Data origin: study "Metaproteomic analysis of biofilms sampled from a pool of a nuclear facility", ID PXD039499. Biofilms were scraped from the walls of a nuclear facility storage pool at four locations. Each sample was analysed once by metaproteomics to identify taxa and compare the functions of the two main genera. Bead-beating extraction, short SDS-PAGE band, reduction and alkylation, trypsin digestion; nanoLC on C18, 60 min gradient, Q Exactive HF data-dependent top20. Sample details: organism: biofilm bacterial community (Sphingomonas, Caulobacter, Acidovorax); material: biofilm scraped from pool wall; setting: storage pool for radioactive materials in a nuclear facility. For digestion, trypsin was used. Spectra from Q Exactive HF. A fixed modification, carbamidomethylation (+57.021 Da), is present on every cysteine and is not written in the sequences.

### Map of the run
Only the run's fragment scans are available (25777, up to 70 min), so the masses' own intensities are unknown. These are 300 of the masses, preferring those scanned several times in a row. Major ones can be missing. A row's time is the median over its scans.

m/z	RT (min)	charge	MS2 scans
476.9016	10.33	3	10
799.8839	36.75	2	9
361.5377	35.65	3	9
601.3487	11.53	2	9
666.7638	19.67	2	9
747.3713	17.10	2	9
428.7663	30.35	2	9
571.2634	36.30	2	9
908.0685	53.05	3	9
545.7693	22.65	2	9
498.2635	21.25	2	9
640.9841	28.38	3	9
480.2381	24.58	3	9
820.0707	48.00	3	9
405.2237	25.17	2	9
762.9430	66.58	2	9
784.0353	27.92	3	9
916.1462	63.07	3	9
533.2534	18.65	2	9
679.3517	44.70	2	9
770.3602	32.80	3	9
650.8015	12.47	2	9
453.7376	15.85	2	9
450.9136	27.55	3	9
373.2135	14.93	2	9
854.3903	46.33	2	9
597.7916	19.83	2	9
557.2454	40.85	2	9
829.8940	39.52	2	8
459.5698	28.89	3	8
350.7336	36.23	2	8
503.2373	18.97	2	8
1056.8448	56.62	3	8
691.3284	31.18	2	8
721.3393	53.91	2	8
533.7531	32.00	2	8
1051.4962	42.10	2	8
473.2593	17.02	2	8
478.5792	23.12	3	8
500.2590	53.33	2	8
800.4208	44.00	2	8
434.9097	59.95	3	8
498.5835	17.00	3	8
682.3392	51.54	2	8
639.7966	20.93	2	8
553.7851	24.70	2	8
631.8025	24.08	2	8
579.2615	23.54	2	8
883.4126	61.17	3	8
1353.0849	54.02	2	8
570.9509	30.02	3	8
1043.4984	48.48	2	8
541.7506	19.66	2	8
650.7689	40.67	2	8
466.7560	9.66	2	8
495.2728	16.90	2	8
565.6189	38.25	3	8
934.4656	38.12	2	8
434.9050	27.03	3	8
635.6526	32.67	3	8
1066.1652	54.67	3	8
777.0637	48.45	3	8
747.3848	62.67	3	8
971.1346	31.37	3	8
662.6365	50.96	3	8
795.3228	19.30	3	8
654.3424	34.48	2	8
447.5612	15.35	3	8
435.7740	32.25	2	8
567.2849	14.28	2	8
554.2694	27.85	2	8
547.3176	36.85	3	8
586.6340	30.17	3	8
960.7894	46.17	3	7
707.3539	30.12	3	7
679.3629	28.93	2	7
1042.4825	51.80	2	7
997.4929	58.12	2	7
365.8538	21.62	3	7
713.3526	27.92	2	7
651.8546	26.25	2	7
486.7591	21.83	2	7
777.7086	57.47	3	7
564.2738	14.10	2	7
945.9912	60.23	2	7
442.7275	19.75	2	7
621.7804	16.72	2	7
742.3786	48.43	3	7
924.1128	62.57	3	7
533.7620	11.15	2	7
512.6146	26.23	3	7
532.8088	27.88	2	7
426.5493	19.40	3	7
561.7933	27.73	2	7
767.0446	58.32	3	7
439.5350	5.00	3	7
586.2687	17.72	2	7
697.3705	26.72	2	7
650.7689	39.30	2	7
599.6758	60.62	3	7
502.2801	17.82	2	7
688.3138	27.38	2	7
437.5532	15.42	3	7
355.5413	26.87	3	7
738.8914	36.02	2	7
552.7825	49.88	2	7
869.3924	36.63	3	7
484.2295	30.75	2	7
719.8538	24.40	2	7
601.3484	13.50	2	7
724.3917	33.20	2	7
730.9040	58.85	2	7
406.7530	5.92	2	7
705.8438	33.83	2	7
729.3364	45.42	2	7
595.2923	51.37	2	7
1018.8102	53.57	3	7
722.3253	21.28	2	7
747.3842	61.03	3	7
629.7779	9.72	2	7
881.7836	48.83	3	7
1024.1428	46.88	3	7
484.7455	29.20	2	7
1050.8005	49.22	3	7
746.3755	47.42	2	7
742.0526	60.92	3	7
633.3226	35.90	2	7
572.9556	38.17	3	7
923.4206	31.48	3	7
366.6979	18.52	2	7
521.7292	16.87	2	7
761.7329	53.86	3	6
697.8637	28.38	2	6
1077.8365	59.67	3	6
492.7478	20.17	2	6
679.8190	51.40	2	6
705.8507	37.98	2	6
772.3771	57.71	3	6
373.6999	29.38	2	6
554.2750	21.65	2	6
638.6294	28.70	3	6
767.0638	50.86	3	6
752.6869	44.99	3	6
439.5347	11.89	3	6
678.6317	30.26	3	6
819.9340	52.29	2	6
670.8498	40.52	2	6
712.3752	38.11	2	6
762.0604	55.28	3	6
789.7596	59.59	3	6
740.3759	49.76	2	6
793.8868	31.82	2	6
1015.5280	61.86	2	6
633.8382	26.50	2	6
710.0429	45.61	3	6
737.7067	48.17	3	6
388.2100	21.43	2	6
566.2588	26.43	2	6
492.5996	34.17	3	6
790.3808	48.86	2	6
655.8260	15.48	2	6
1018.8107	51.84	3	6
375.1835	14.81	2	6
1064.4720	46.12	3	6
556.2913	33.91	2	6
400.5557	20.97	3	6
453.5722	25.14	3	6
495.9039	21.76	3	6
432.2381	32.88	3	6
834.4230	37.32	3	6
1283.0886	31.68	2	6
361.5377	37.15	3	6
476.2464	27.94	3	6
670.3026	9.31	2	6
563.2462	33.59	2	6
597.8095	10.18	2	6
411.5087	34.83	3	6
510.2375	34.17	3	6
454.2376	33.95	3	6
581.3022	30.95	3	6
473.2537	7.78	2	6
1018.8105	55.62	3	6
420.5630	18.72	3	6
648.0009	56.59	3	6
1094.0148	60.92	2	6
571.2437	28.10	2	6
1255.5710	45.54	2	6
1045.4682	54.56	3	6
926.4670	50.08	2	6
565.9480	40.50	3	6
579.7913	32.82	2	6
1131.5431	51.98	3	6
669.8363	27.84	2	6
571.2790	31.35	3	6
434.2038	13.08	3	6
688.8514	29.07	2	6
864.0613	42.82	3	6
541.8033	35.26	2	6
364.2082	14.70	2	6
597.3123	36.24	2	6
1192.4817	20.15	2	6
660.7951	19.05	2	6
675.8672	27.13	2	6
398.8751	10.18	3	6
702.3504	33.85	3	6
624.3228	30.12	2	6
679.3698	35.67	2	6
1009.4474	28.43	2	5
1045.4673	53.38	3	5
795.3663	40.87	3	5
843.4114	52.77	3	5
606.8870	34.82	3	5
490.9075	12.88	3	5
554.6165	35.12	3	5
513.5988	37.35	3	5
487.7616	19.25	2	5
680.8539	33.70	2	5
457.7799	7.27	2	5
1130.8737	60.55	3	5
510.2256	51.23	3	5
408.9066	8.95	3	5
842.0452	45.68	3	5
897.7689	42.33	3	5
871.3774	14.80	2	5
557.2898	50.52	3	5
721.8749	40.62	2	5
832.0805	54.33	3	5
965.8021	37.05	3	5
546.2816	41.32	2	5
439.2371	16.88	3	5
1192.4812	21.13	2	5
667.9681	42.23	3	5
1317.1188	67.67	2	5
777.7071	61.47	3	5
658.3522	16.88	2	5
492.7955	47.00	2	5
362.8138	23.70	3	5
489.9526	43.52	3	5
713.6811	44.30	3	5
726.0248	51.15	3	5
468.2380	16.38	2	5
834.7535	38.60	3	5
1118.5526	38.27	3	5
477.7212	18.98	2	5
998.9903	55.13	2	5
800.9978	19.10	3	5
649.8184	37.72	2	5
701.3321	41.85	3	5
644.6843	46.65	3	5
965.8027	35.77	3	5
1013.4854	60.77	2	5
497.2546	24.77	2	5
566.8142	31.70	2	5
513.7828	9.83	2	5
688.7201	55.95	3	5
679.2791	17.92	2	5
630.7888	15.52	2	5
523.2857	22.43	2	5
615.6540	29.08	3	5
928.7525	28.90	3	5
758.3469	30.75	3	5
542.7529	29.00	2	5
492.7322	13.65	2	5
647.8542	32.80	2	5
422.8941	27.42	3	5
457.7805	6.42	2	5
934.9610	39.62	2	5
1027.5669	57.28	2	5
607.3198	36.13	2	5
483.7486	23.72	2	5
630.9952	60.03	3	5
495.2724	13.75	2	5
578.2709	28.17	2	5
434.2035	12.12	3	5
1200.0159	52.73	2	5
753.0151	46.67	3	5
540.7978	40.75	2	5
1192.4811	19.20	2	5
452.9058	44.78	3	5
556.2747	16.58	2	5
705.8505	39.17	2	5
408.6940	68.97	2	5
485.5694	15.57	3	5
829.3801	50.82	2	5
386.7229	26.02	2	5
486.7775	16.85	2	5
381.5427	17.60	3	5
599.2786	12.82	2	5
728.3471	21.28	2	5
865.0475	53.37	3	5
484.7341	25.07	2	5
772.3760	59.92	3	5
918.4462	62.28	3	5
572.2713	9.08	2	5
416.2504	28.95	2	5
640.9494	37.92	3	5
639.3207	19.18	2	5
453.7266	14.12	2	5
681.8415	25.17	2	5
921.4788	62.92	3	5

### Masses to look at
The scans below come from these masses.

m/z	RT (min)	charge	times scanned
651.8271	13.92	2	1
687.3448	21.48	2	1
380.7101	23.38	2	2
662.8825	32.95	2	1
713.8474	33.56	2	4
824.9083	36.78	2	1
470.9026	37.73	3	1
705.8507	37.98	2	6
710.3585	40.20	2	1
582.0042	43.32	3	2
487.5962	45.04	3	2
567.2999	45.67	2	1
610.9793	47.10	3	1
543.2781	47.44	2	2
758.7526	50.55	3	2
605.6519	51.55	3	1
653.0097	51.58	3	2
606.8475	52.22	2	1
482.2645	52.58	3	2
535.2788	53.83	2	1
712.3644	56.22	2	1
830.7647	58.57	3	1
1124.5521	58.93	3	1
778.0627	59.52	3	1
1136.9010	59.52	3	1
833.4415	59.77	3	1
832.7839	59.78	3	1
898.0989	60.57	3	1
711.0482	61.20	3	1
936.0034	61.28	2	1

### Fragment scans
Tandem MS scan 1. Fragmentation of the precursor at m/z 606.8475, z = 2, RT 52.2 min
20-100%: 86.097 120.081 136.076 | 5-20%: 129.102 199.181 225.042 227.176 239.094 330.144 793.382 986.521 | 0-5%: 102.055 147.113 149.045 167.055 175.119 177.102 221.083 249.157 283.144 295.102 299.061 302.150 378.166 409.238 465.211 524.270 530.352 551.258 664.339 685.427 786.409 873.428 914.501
Call: IILSYVDYVK
Certainty: confident
Close rivals: nothing close
Fragment assignments:
imm. L/I: 86.097
y(1)-H2O: 129.102
imm. Y: 136.076
y(1): 147.113
a(2): 199.181
b(2): 227.176
YVD internal: 378.166
y(3): 409.238
y(4): 524.270
y(6): 786.409
y(7): 873.428
y(8): 986.521

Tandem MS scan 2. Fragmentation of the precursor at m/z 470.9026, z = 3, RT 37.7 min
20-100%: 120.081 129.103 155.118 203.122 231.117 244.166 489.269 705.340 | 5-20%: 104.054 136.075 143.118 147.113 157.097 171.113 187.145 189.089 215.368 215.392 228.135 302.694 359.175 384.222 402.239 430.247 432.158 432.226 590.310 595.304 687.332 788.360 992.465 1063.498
Call: VMVAGFTDTSGTPK
Certainty: confident
Close rivals: nothing close
Fragment assignments:
imm. M: 104.054
imm. F: 120.081
y(1)-H2O: 129.103
VA-CO internal: 143.118
y(1): 147.113
VA internal: 171.113
TS internal: 189.089
a(2): 203.122
VAG internal: 228.135
b(2): 231.117
y(2): 244.166
MVAG internal: 359.175
y(4)-H2O: 384.222
y(4): 402.239
y(5): 489.269
y(6): 590.310
y(7)-H2O: 687.332
y(7): 705.340
y(10)-H2O: 992.465
y(11)-H2O: 1063.498

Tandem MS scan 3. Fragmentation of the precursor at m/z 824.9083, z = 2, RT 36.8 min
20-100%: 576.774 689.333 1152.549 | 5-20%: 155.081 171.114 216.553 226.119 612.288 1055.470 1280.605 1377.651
Call: GLTPGAPTQCISQYR
Certainty: fairly confident
Close rivals: nothing close
Fragment assignments:
PG internal: 155.081
b(2): 171.114
PGA internal: 226.119
y(9)(2+): 576.774
y(10)(2+): 612.288
y(12)(2+): 689.333
y(9): 1152.549
y(11): 1280.605
y(12): 1377.651

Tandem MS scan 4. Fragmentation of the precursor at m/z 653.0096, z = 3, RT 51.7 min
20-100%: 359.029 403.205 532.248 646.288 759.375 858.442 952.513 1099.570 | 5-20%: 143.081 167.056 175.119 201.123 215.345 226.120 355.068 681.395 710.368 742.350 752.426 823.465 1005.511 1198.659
Call: NKPDLIAAEFVLNEGGGGR
Certainty: confident
Close rivals: nothing close
Fragment assignments:
AA internal: 143.081
y(1): 175.119
b(2)-NH3: 226.120
y(5): 403.205
y(6): 532.248
y(7): 646.288
b(6): 681.395
y(8)-NH3: 742.350
b(7): 752.426
y(8): 759.375
b(8): 823.465
y(9): 858.442
b(9): 952.513
y(10): 1005.511
b(10): 1099.570
b(11): 1198.659

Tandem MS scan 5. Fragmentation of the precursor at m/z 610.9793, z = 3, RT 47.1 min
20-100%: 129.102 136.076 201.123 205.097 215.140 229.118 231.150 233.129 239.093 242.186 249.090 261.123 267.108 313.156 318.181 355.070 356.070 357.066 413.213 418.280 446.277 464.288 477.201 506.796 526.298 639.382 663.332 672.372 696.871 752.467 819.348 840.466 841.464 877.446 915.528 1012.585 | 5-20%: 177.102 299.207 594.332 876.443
Call: M[+15.9949]TVELNDPYILIHEK
Certainty: confident
Close rivals: nothing close
Fragment assignments:
y(1)-H2O: 129.102
imm. Y: 136.076
b(2): 249.090
y(3): 413.213
b(4): 477.201
y(8)(2+): 506.796
y(4): 526.298
y(5): 639.382
y(6): 752.467
b(7): 819.348
y(7): 915.528
y(8): 1012.585
Looks chimeric with: KGELPFPAINVNDSVTK [z=3] - y(6) 663.332, b(6) 672.372, b(8) 840.466, y(8) 876.443

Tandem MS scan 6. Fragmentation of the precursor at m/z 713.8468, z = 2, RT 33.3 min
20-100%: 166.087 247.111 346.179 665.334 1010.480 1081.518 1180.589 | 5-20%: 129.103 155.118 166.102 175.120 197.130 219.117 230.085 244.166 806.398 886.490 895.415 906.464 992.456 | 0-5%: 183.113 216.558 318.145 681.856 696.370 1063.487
Call: VM[+15.9949]VAGFTDTSGTPK
Certainty: fairly confident
Close rivals: nothing close
Fragment assignments:
y(1)-H2O: 129.103
b(2)-CH4SO: 183.113
a(2): 219.117
y(2): 244.166
b(2): 247.111
b(3): 346.179
y(8): 806.398
y(10): 1010.480
y(11): 1081.518
y(12): 1180.589

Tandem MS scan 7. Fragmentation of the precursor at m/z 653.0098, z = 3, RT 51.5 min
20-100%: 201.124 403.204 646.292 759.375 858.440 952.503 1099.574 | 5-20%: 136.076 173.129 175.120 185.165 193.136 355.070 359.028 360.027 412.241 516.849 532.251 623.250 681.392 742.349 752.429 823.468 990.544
Same precursor as scan 4 and at about the same time. Shared peaks include scan 4's b(9), b(10), y(1), y(5), y(6), y(7), y(8) and y(9).
Call: NKPDLIAAEFVLNEGGGGR
Certainty: confident
Close rivals: nothing close
Fragment assignments:
y(1): 175.120
y(5): 403.204
b(8)(2+): 412.241
y(6): 532.251
y(7): 646.292
b(6): 681.392
y(8)-NH3: 742.349
b(7): 752.429
y(8): 759.375
b(8): 823.468
y(9): 858.440
b(9): 952.503
b(10): 1099.574

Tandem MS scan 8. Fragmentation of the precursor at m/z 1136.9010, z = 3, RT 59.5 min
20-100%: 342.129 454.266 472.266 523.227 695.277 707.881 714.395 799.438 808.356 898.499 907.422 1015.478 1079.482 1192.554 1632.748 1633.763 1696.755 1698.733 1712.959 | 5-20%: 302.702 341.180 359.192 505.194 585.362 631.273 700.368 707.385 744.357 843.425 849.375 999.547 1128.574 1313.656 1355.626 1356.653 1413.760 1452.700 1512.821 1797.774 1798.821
Call: SGITLLEPVM[+15.9949]KVEVVTPEDYLGDVIGDM[+15.9949]NSR
Certainty: fairly confident
Close rivals: nothing close
Fragment assignments:
b(4)-H2O: 341.180
PED internal: 342.129
b(4): 359.192
b(5)-H2O: 454.266
PEDY internal: 505.194
y(4): 523.227
b(6): 585.362
y(6)-CH4SO: 631.273
y(6): 695.277
PVM[+15.9949]KVE internal: 700.368
b(13)(2+): 707.385
b(7): 714.395
y(7)-CH4SO: 744.357
y(7): 808.356
y(8)-CH4SO: 843.425
y(8): 907.422
y(10)-CH4SO: 1015.478
y(10): 1079.482
y(11): 1192.554
y(12): 1355.626
b(13): 1413.760
b(14): 1512.821
y(15)-CH4SO: 1632.748
y(15)-CH4SO M+1: 1633.763
y(15): 1696.755
b(16): 1712.959
y(16): 1797.774

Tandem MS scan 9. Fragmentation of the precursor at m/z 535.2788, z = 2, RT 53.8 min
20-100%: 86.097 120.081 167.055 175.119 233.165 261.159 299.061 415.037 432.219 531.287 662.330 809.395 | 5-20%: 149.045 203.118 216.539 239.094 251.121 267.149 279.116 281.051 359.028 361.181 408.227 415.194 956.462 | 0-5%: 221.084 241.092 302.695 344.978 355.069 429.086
Call: LFFMVAGER
Certainty: confident
Close rivals: nothing close
Fragment assignments:
imm. L/I: 86.097
imm. F: 120.081
y(1): 175.119
a(2): 233.165
FM-CO internal: 251.121
b(2): 261.159
FM internal: 279.116
y(3): 361.181
b(3): 408.227
y(4)-NH3: 415.194
y(4): 432.219
y(5): 531.287
y(6): 662.330
y(7): 809.395
y(8): 956.462

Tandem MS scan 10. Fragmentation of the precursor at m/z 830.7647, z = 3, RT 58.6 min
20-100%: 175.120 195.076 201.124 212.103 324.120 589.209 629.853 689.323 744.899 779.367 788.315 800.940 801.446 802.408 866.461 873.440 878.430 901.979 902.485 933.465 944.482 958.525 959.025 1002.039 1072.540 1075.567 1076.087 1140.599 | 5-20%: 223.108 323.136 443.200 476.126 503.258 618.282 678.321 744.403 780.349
Call: NPEFSLAMLTQPYSDVLGRPVR
Certainty: fairly confident
Close rivals: nothing close
Fragment assignments:
y(1): 175.120
b(2)-NH3: 195.076
b(2): 212.103
b(3)-H2O: 323.136
b(3)-NH3: 324.120
y(11)(2+): 629.853
y(13)(2+): 744.403
y(14)(2+): 800.940
y(14)(2+) M+1: 801.446
y(15)(2+): 866.461
y(16)(2+): 901.979
y(16)(2+) M+1: 902.485
y(17)(2+): 958.525
y(17)(2+) M+1: 959.025
y(18)(2+): 1002.039
y(19)(2+): 1075.567

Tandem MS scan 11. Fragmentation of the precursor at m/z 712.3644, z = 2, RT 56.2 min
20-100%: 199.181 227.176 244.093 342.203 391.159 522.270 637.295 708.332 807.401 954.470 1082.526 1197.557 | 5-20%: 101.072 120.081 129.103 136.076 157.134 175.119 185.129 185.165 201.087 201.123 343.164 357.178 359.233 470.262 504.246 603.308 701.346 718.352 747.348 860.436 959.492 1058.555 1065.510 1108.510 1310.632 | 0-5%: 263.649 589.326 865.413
Call: LLDQFVADRFEA
Certainty: confident
Close rivals: nothing close
Fragment assignments:
imm. Q: 101.072
imm. F: 120.081
a(2): 199.181
y(2)-H2O: 201.087
b(2): 227.176
DQ internal: 244.093
b(3): 342.203
LDQ internal: 357.178
DQF internal: 391.159
b(4): 470.262
LDQF internal: 504.246
y(4): 522.270
y(5): 637.295
y(6): 708.332
y(7): 807.401
y(8): 954.470
b(9): 1058.555
y(9)-NH3: 1065.510
y(9): 1082.526
y(10): 1197.557
y(11): 1310.632

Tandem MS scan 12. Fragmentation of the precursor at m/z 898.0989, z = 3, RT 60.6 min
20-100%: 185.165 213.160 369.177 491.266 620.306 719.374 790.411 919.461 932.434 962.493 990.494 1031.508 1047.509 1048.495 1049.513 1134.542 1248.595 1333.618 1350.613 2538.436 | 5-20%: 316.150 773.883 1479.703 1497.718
Call: LVDSTFADTVFFTNSGAEAVECAIK
Certainty: fairly confident
Close rivals: nothing close
Fragment assignments:
a(2): 185.165
b(2): 213.160
DTV internal: 316.150
y(4): 491.266
y(5): 620.306
y(6): 719.374
y(7): 790.411
y(8): 919.461
b(9)-H2O: 932.434
y(9): 990.494
b(10)-H2O: 1031.508
y(10): 1047.509
b(10): 1049.513
y(11): 1134.542
y(12): 1248.595

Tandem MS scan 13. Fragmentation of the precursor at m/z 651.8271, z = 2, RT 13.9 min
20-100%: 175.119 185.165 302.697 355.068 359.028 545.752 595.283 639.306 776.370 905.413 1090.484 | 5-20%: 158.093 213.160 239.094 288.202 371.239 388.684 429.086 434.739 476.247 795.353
Call: IVGQEHYETAR
Certainty: confident
Close rivals: nothing close
Fragment assignments:
y(1)-NH3: 158.093
y(1): 175.119
a(2): 185.165
b(2): 213.160
y(6)(2+): 388.684
y(4): 476.247
y(9)(2+): 545.752
y(10)(2+): 595.283
y(5): 639.306
y(6): 776.370
y(7): 905.413
y(9): 1090.484

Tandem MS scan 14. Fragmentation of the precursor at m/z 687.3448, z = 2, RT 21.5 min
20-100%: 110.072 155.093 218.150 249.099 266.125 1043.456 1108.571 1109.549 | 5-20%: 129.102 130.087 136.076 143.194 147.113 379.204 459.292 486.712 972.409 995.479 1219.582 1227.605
Call: HQLGDNSYGAIAK
Certainty: confident
Close rivals: nothing close
Fragment assignments:
imm. H: 110.072
y(1)-H2O: 129.102
y(1)-NH3: 130.087
imm. Y: 136.076
y(1): 147.113
y(2): 218.150
b(2)-NH3: 249.099
b(2): 266.125
y(5): 459.292
b(9)(2+): 486.712
b(9): 972.409
y(10): 995.479
b(10): 1043.456
y(11): 1108.571

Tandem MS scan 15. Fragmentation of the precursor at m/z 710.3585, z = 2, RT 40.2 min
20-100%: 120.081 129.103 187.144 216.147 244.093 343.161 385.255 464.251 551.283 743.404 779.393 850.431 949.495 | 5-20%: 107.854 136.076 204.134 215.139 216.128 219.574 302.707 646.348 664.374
Call: AGVDQVADISPYGK
Certainty: confident
Close rivals: nothing close
Fragment assignments:
y(1)-H2O: 129.103
imm. Y: 136.076
y(2): 204.134
DQ internal: 244.093
b(4): 343.161
y(4): 464.251
y(5): 551.283
y(7): 779.393
y(8): 850.431
y(9): 949.495

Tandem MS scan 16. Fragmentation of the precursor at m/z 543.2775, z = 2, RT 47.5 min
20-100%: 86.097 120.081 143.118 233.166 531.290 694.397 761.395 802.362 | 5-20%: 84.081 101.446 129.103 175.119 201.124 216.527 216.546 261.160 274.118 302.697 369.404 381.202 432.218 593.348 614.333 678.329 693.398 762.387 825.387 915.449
Against scan 9, this peptide measures about 16.00 Da heavier. Shared peaks include that scan's b(2), y(1), y(4) and y(5). Moved by the same mass: scan 9's y(6) to 678.329, y(7) to 825.387.
Call: LFFM[+15.9949]VAGER
Certainty: confident
Close rivals: nothing close
Fragment assignments:
imm. L/I: 86.097
imm. F: 120.081
y(1): 175.119
a(2): 233.166
b(2): 261.160
y(4): 432.218
y(5): 531.290
y(6): 678.329
y(7)-CH4SO: 761.395
y(7): 825.387

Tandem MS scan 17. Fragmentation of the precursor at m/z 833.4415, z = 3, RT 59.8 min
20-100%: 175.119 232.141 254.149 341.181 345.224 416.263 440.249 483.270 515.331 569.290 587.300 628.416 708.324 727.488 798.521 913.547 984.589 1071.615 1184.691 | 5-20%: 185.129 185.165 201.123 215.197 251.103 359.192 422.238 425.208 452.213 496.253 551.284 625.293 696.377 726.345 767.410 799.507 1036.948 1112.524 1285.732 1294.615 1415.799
Call: ATVSVEPAAGGAAETLSADAVLVAIGR with an M+2 precursor
Certainty: fairly confident
Close rivals: nothing close
Fragment assignments:
y(1): 175.119
AI internal: 185.129
TV internal: 201.123
y(2): 232.141
b(3)-H2O: 254.149
b(4)-H2O: 341.181
y(3): 345.224
b(4): 359.192
y(4): 416.263
b(5)-H2O: 440.249
y(5): 515.331
b(6)-H2O: 569.290
b(6): 587.300
y(6): 628.416
y(7): 727.488
y(8): 798.521
y(9): 913.547
y(10): 984.589
y(11): 1071.615
y(12): 1184.691
b(15)-H2O: 1294.615

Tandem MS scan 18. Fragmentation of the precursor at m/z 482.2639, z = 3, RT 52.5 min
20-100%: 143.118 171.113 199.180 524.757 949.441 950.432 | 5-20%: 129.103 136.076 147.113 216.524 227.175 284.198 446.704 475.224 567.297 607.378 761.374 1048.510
Call: LLGLVGMGHCFLK
Certainty: confident
Close rivals: nothing close
Fragment assignments:
y(1)-H2O: 129.103
LG-CO internal: 143.118
y(1): 147.113
LG internal: 171.113
a(2): 199.180
b(2): 227.175
b(3): 284.198
y(8)(2+): 475.224
y(9)(2+): 524.757
y(4): 567.297
y(6): 761.374
y(8): 949.441
y(9): 1048.510

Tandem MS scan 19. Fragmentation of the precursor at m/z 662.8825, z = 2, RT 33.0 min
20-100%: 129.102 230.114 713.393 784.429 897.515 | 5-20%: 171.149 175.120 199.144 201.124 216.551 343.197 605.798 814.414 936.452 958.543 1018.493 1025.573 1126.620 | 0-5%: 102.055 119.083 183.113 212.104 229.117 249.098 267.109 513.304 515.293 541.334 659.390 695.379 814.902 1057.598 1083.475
Call: VVTQLAPTPVGSR
Certainty: confident
Close rivals: nothing close
Fragment assignments:
a(2): 171.149
y(1): 175.120
VT-H2O internal: 183.113
b(2): 199.144
VT internal: 201.124
TQ-H2O internal: 212.104
TQ internal: 230.114
TQL internal: 343.197
y(5): 515.293
b(5): 541.334
y(7)-H2O: 695.379
y(7): 713.393
y(8): 784.429
y(9): 897.515
y(10): 1025.573
y(11): 1126.620

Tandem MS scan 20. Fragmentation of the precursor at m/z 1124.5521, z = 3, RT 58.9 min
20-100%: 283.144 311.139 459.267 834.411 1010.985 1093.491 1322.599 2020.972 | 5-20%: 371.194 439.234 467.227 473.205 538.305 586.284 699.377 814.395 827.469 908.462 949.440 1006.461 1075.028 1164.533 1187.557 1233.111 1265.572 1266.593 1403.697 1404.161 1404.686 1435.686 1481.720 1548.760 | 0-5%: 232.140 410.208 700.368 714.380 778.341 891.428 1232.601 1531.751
Call: not identified

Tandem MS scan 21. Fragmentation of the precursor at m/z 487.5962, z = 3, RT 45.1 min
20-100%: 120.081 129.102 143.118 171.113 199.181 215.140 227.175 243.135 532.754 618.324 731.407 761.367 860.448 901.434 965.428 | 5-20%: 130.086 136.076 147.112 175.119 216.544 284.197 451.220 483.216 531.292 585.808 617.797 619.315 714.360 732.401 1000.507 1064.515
Relative to scan 18, this peptide measures about 16.00 Da heavier. The peaks in common include scan 18's b(2), b(3), y(1) and y(6). Shifted by that mass, divided by the ion's charge: scan 18's y(8) to 965.428, y(8)(2+) to 483.216, y(9) to 1064.515, y(9)(2+) to 532.754.
Call: LLGLVGM[+15.9949]GHCFLK
Certainty: confident
Close rivals: nothing close
Fragment assignments:
imm. F: 120.081
y(1)-H2O: 129.102
y(1)-NH3: 130.086
y(1): 147.112
a(2): 199.181
b(2): 227.175
b(3): 284.197
y(8)-CH4SO(2+): 451.220
y(8)(2+): 483.216
y(9)(2+): 532.754
y(11)-CH4SO(2+): 585.808
y(11)(2+): 617.797
y(6): 761.367
y(8)-CH4SO: 901.434
y(8): 965.428
y(9): 1064.515

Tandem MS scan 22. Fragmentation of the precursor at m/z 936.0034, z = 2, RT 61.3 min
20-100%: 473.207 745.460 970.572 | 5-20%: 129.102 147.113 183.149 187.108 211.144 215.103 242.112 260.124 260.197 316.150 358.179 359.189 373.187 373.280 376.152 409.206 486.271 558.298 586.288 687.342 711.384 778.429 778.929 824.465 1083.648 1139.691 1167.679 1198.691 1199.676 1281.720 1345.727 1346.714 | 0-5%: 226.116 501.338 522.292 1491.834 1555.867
Call: DVTPLM[+15.9949]DIPQPFQILK
Certainty: confident
Close rivals: nothing close
Fragment assignments:
y(1)-H2O: 129.102
y(1): 147.113
PL-CO internal: 183.149
a(2): 187.108
PL internal: 211.144
b(2): 215.103
PQ internal: 226.116
y(2): 260.197
b(3): 316.150
PLM[+15.9949] internal: 358.179
QPF internal: 373.187
y(3): 373.280
LM[+15.9949]D internal: 376.152
PLM[+15.9949]D internal: 473.207
PFQI internal: 486.271
y(4): 501.338
PLM[+15.9949]DI internal: 586.288
PQPFQI internal: 711.384
y(6): 745.460
y(13)(2+): 778.429
y(13)(2+) M+1: 778.929
y(8): 970.572
y(9): 1083.648
y(10): 1198.691
y(11)-CH4SO: 1281.720
y(11): 1345.727
y(13): 1555.867

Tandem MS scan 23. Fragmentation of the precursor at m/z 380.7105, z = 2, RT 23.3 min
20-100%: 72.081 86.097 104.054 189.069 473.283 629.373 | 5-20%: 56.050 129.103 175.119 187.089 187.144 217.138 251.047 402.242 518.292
Call: MGVALNR
Certainty: fairly confident
Close rivals: nothing close
Fragment assignments:
imm. V: 72.081
imm. L/I: 86.097
imm. M: 104.054
y(1): 175.119
b(2): 189.069
y(3): 402.242
y(4): 473.283
y(6): 629.373

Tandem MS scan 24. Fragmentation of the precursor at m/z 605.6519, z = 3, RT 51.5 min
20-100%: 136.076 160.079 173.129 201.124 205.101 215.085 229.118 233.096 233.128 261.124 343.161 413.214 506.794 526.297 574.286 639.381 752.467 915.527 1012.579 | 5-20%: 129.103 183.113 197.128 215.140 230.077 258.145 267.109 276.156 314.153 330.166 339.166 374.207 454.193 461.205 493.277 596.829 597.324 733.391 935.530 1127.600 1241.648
Compared with scan 5, the neutral mass is about 15.98 Da lighter. The peaks in common include that scan's y(3), y(4), y(5), y(6), y(7), y(8) and y(8)(2+).
Call: MTVELNDPYILIHEK
Certainty: confident
Close rivals: nothing close
Fragment assignments:
y(1)-H2O: 129.103
imm. Y: 136.076
TV-CO internal: 173.129
TV-H2O internal: 183.113
TV internal: 201.124
a(2): 205.101
b(2)-H2O: 215.085
VE internal: 229.118
ND internal: 230.077
b(2): 233.096
PY-CO internal: 233.128
y(2)-H2O: 258.145
PY internal: 261.124
HE internal: 267.109
y(2): 276.156
b(3)-H2O: 314.153
TVE internal: 330.166
LND internal: 343.161
PYI internal: 374.207
y(3): 413.214
b(4): 461.205
LIHE internal: 493.277
y(8)(2+): 506.794
y(4): 526.297
b(5): 574.286
y(5): 639.381
y(12)-H2O(2+): 733.391
y(6): 752.467
y(7): 915.527
y(8): 1012.579
y(9): 1127.600
y(10): 1241.648

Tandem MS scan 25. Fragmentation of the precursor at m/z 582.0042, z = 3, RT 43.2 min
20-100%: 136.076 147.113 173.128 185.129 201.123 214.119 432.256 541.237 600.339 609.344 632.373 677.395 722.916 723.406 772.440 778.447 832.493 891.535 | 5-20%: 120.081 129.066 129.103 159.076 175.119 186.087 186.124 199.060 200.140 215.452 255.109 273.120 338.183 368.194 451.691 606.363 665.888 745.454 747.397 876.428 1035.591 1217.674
Call: no reliable match

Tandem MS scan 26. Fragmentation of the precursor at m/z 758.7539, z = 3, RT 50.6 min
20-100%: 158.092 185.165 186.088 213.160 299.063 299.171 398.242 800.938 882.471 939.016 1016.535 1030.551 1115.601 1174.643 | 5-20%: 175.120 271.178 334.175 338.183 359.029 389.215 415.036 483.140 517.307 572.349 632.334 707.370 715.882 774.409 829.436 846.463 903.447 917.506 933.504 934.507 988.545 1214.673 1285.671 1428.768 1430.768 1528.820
Call: NALVIYGLQQGSLATLDKNQK
Certainty: confident
Close rivals: nothing close
Fragment assignments:
a(2): 158.092
LV-CO internal: 185.165
b(2): 186.088
LV internal: 213.160
a(3): 271.178
b(3): 299.171
IYG internal: 334.175
y(3): 389.215
b(4): 398.242
y(4): 517.307
y(5): 632.334
y(13)-NH3(2+): 707.370
y(13)(2+): 715.882
y(15)(2+): 800.938
y(7)-NH3: 829.436
y(7): 846.463
y(16)(2+): 882.471
y(8): 917.506
b(18)-H2O(2+): 934.507
y(17)(2+): 939.016
y(18)(2+): 988.545
y(11): 1174.643
y(12)-NH3: 1285.671
b(14): 1428.768
y(13): 1430.768

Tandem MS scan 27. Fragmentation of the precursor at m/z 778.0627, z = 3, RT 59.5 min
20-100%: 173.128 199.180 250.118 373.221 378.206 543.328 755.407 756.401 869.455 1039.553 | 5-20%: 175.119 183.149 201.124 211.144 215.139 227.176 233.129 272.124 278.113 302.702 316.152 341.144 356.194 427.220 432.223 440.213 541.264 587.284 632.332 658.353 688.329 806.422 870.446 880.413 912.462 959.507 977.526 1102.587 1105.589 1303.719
Call: FSVDGVPITDNFGLNPDGLPTR with an M+1 precursor
Certainty: fairly confident
Close rivals: nothing close
Fragment assignments:
y(1): 175.119
PI-CO internal: 183.149
PI internal: 211.144
IT internal: 215.139
VDG internal: 272.124
y(3)-NH3: 356.194
y(3): 373.221
y(7)(2+): 378.206
PITD internal: 427.220
NFGL internal: 432.223
LNPD internal: 440.213
PITDN internal: 541.264
y(5): 543.328
b(6)-H2O: 587.284
y(6): 658.353
PITDNF internal: 688.329
y(7): 755.407
y(15)-H2O(2+): 806.422
y(8): 869.455
y(10): 1039.553

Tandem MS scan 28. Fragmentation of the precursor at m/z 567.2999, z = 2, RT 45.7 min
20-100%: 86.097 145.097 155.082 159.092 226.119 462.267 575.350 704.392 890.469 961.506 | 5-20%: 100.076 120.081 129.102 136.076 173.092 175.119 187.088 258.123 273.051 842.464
Call: ATAWELSSLR
Certainty: confident
Close rivals: nothing close
Fragment assignments:
imm. L/I: 86.097
a(2): 145.097
b(2)-H2O: 155.082
imm. W: 159.092
b(2): 173.092
y(1): 175.119
b(3)-H2O: 226.119
AW internal: 258.123
y(4): 462.267
y(5): 575.350
y(6): 704.392
y(7): 890.469
y(8): 961.506

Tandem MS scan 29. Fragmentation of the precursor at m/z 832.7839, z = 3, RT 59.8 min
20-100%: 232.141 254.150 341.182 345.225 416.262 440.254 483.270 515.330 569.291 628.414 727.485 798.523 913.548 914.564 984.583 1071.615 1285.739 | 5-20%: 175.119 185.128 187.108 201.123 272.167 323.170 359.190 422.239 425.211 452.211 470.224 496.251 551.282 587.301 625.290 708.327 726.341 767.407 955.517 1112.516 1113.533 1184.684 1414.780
Call: ATVSVEPAAGGAAETLSADAVLVAIGR
Certainty: confident
Close rivals: nothing close
Fragment assignments:
y(1): 175.119
AI internal: 185.128
VS internal: 187.108
TV internal: 201.123
y(2): 232.141
b(3)-H2O: 254.150
b(4)-H2O: 341.182
y(3): 345.225
b(4): 359.190
y(4): 416.262
PAAGGA internal: 425.211
b(5)-H2O: 440.254
y(5): 515.330
b(6)-H2O: 569.291
b(6): 587.301
y(6): 628.414
y(7): 727.485
y(8): 798.523
y(9): 913.548
y(21)(2+): 955.517
y(10): 984.583
y(11): 1071.615
y(13): 1285.739
y(14): 1414.780

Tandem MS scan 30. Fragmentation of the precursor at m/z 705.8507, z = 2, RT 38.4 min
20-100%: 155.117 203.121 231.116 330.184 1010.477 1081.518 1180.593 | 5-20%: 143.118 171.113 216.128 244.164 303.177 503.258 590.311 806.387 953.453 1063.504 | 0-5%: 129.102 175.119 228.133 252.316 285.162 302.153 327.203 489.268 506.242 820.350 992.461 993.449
The same neutral mass as scan 2, in a different charge state. Recurring here: that scan's b(2), y(2), y(5) and y(6).
Call: VMVAGFTDTSGTPK
Certainty: confident
Close rivals: nothing close
Fragment assignments:
y(1)-H2O: 129.102
VA-CO internal: 143.118
VA internal: 171.113
a(2): 203.121
VAG internal: 228.133
b(2): 231.116
y(2): 244.164
MVA internal: 302.153
y(3)-H2O: 327.203
b(3): 330.184
y(5): 489.268
y(6): 590.311
y(8): 806.387
y(9): 953.453
y(10)-H2O: 992.461
y(10)-NH3: 993.449
y(10): 1010.477
y(11)-H2O: 1063.504
y(11): 1081.518
y(12): 1180.593

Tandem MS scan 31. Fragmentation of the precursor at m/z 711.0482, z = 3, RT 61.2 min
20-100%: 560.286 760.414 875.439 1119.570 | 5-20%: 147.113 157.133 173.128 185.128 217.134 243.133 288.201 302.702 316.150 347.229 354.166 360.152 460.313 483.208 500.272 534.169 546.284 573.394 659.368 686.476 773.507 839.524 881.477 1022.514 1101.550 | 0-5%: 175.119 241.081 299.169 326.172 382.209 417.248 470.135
Call: ALSEVLGQTLPFDTLEELR
Certainty: confident
Close rivals: nothing close
Fragment assignments:
a(2): 157.133
y(1): 175.119
b(2): 185.128
LE internal: 243.133
y(2): 288.201
LGQ internal: 299.169
SEV internal: 316.150
PFD internal: 360.152
y(3): 417.248
b(5): 500.272
y(4): 546.284
y(9)(2+): 560.286
y(5): 659.368
y(6): 760.414
y(7): 875.439
b(9)-H2O: 881.477
y(8): 1022.514
y(9)-H2O: 1101.550
y(9): 1119.570

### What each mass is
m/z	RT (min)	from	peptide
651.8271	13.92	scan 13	IVGQEHYETAR
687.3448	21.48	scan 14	HQLGDNSYGAIAK
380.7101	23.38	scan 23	MGVALNR
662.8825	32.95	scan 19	VVTQLAPTPVGSR
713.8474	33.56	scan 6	VM[+15.9949]VAGFTDTSGTPK
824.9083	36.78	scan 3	GLTPGAPTQCISQYR
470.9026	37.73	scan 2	VMVAGFTDTSGTPK
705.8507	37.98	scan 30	VMVAGFTDTSGTPK
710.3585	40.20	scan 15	AGVDQVADISPYGK
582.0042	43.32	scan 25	unassigned
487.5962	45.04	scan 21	LLGLVGM[+15.9949]GHCFLK
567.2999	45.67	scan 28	ATAWELSSLR
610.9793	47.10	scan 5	M[+15.9949]TVELNDPYILIHEK
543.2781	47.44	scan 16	LFFM[+15.9949]VAGER
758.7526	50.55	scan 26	NALVIYGLQQGSLATLDKNQK
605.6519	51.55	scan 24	MTVELNDPYILIHEK
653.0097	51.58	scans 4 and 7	NKPDLIAAEFVLNEGGGGR
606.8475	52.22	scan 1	IILSYVDYVK
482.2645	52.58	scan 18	LLGLVGMGHCFLK
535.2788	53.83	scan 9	LFFMVAGER
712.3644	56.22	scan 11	LLDQFVADRFEA
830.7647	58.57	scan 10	NPEFSLAMLTQPYSDVLGRPVR
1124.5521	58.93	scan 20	unassigned
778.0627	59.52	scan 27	FSVDGVPITDNFGLNPDGLPTR with an M+1 precursor
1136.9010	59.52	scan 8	SGITLLEPVM[+15.9949]KVEVVTPEDYLGDVIGDM[+15.9949]NSR
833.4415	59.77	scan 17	ATVSVEPAAGGAAETLSADAVLVAIGR with an M+2 precursor
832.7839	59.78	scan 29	ATVSVEPAAGGAAETLSADAVLVAIGR
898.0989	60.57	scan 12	LVDSTFADTVFFTNSGAEAVECAIK
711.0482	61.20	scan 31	ALSEVLGQTLPFDTLEELR
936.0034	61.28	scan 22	DVTPLM[+15.9949]DIPQPFQILK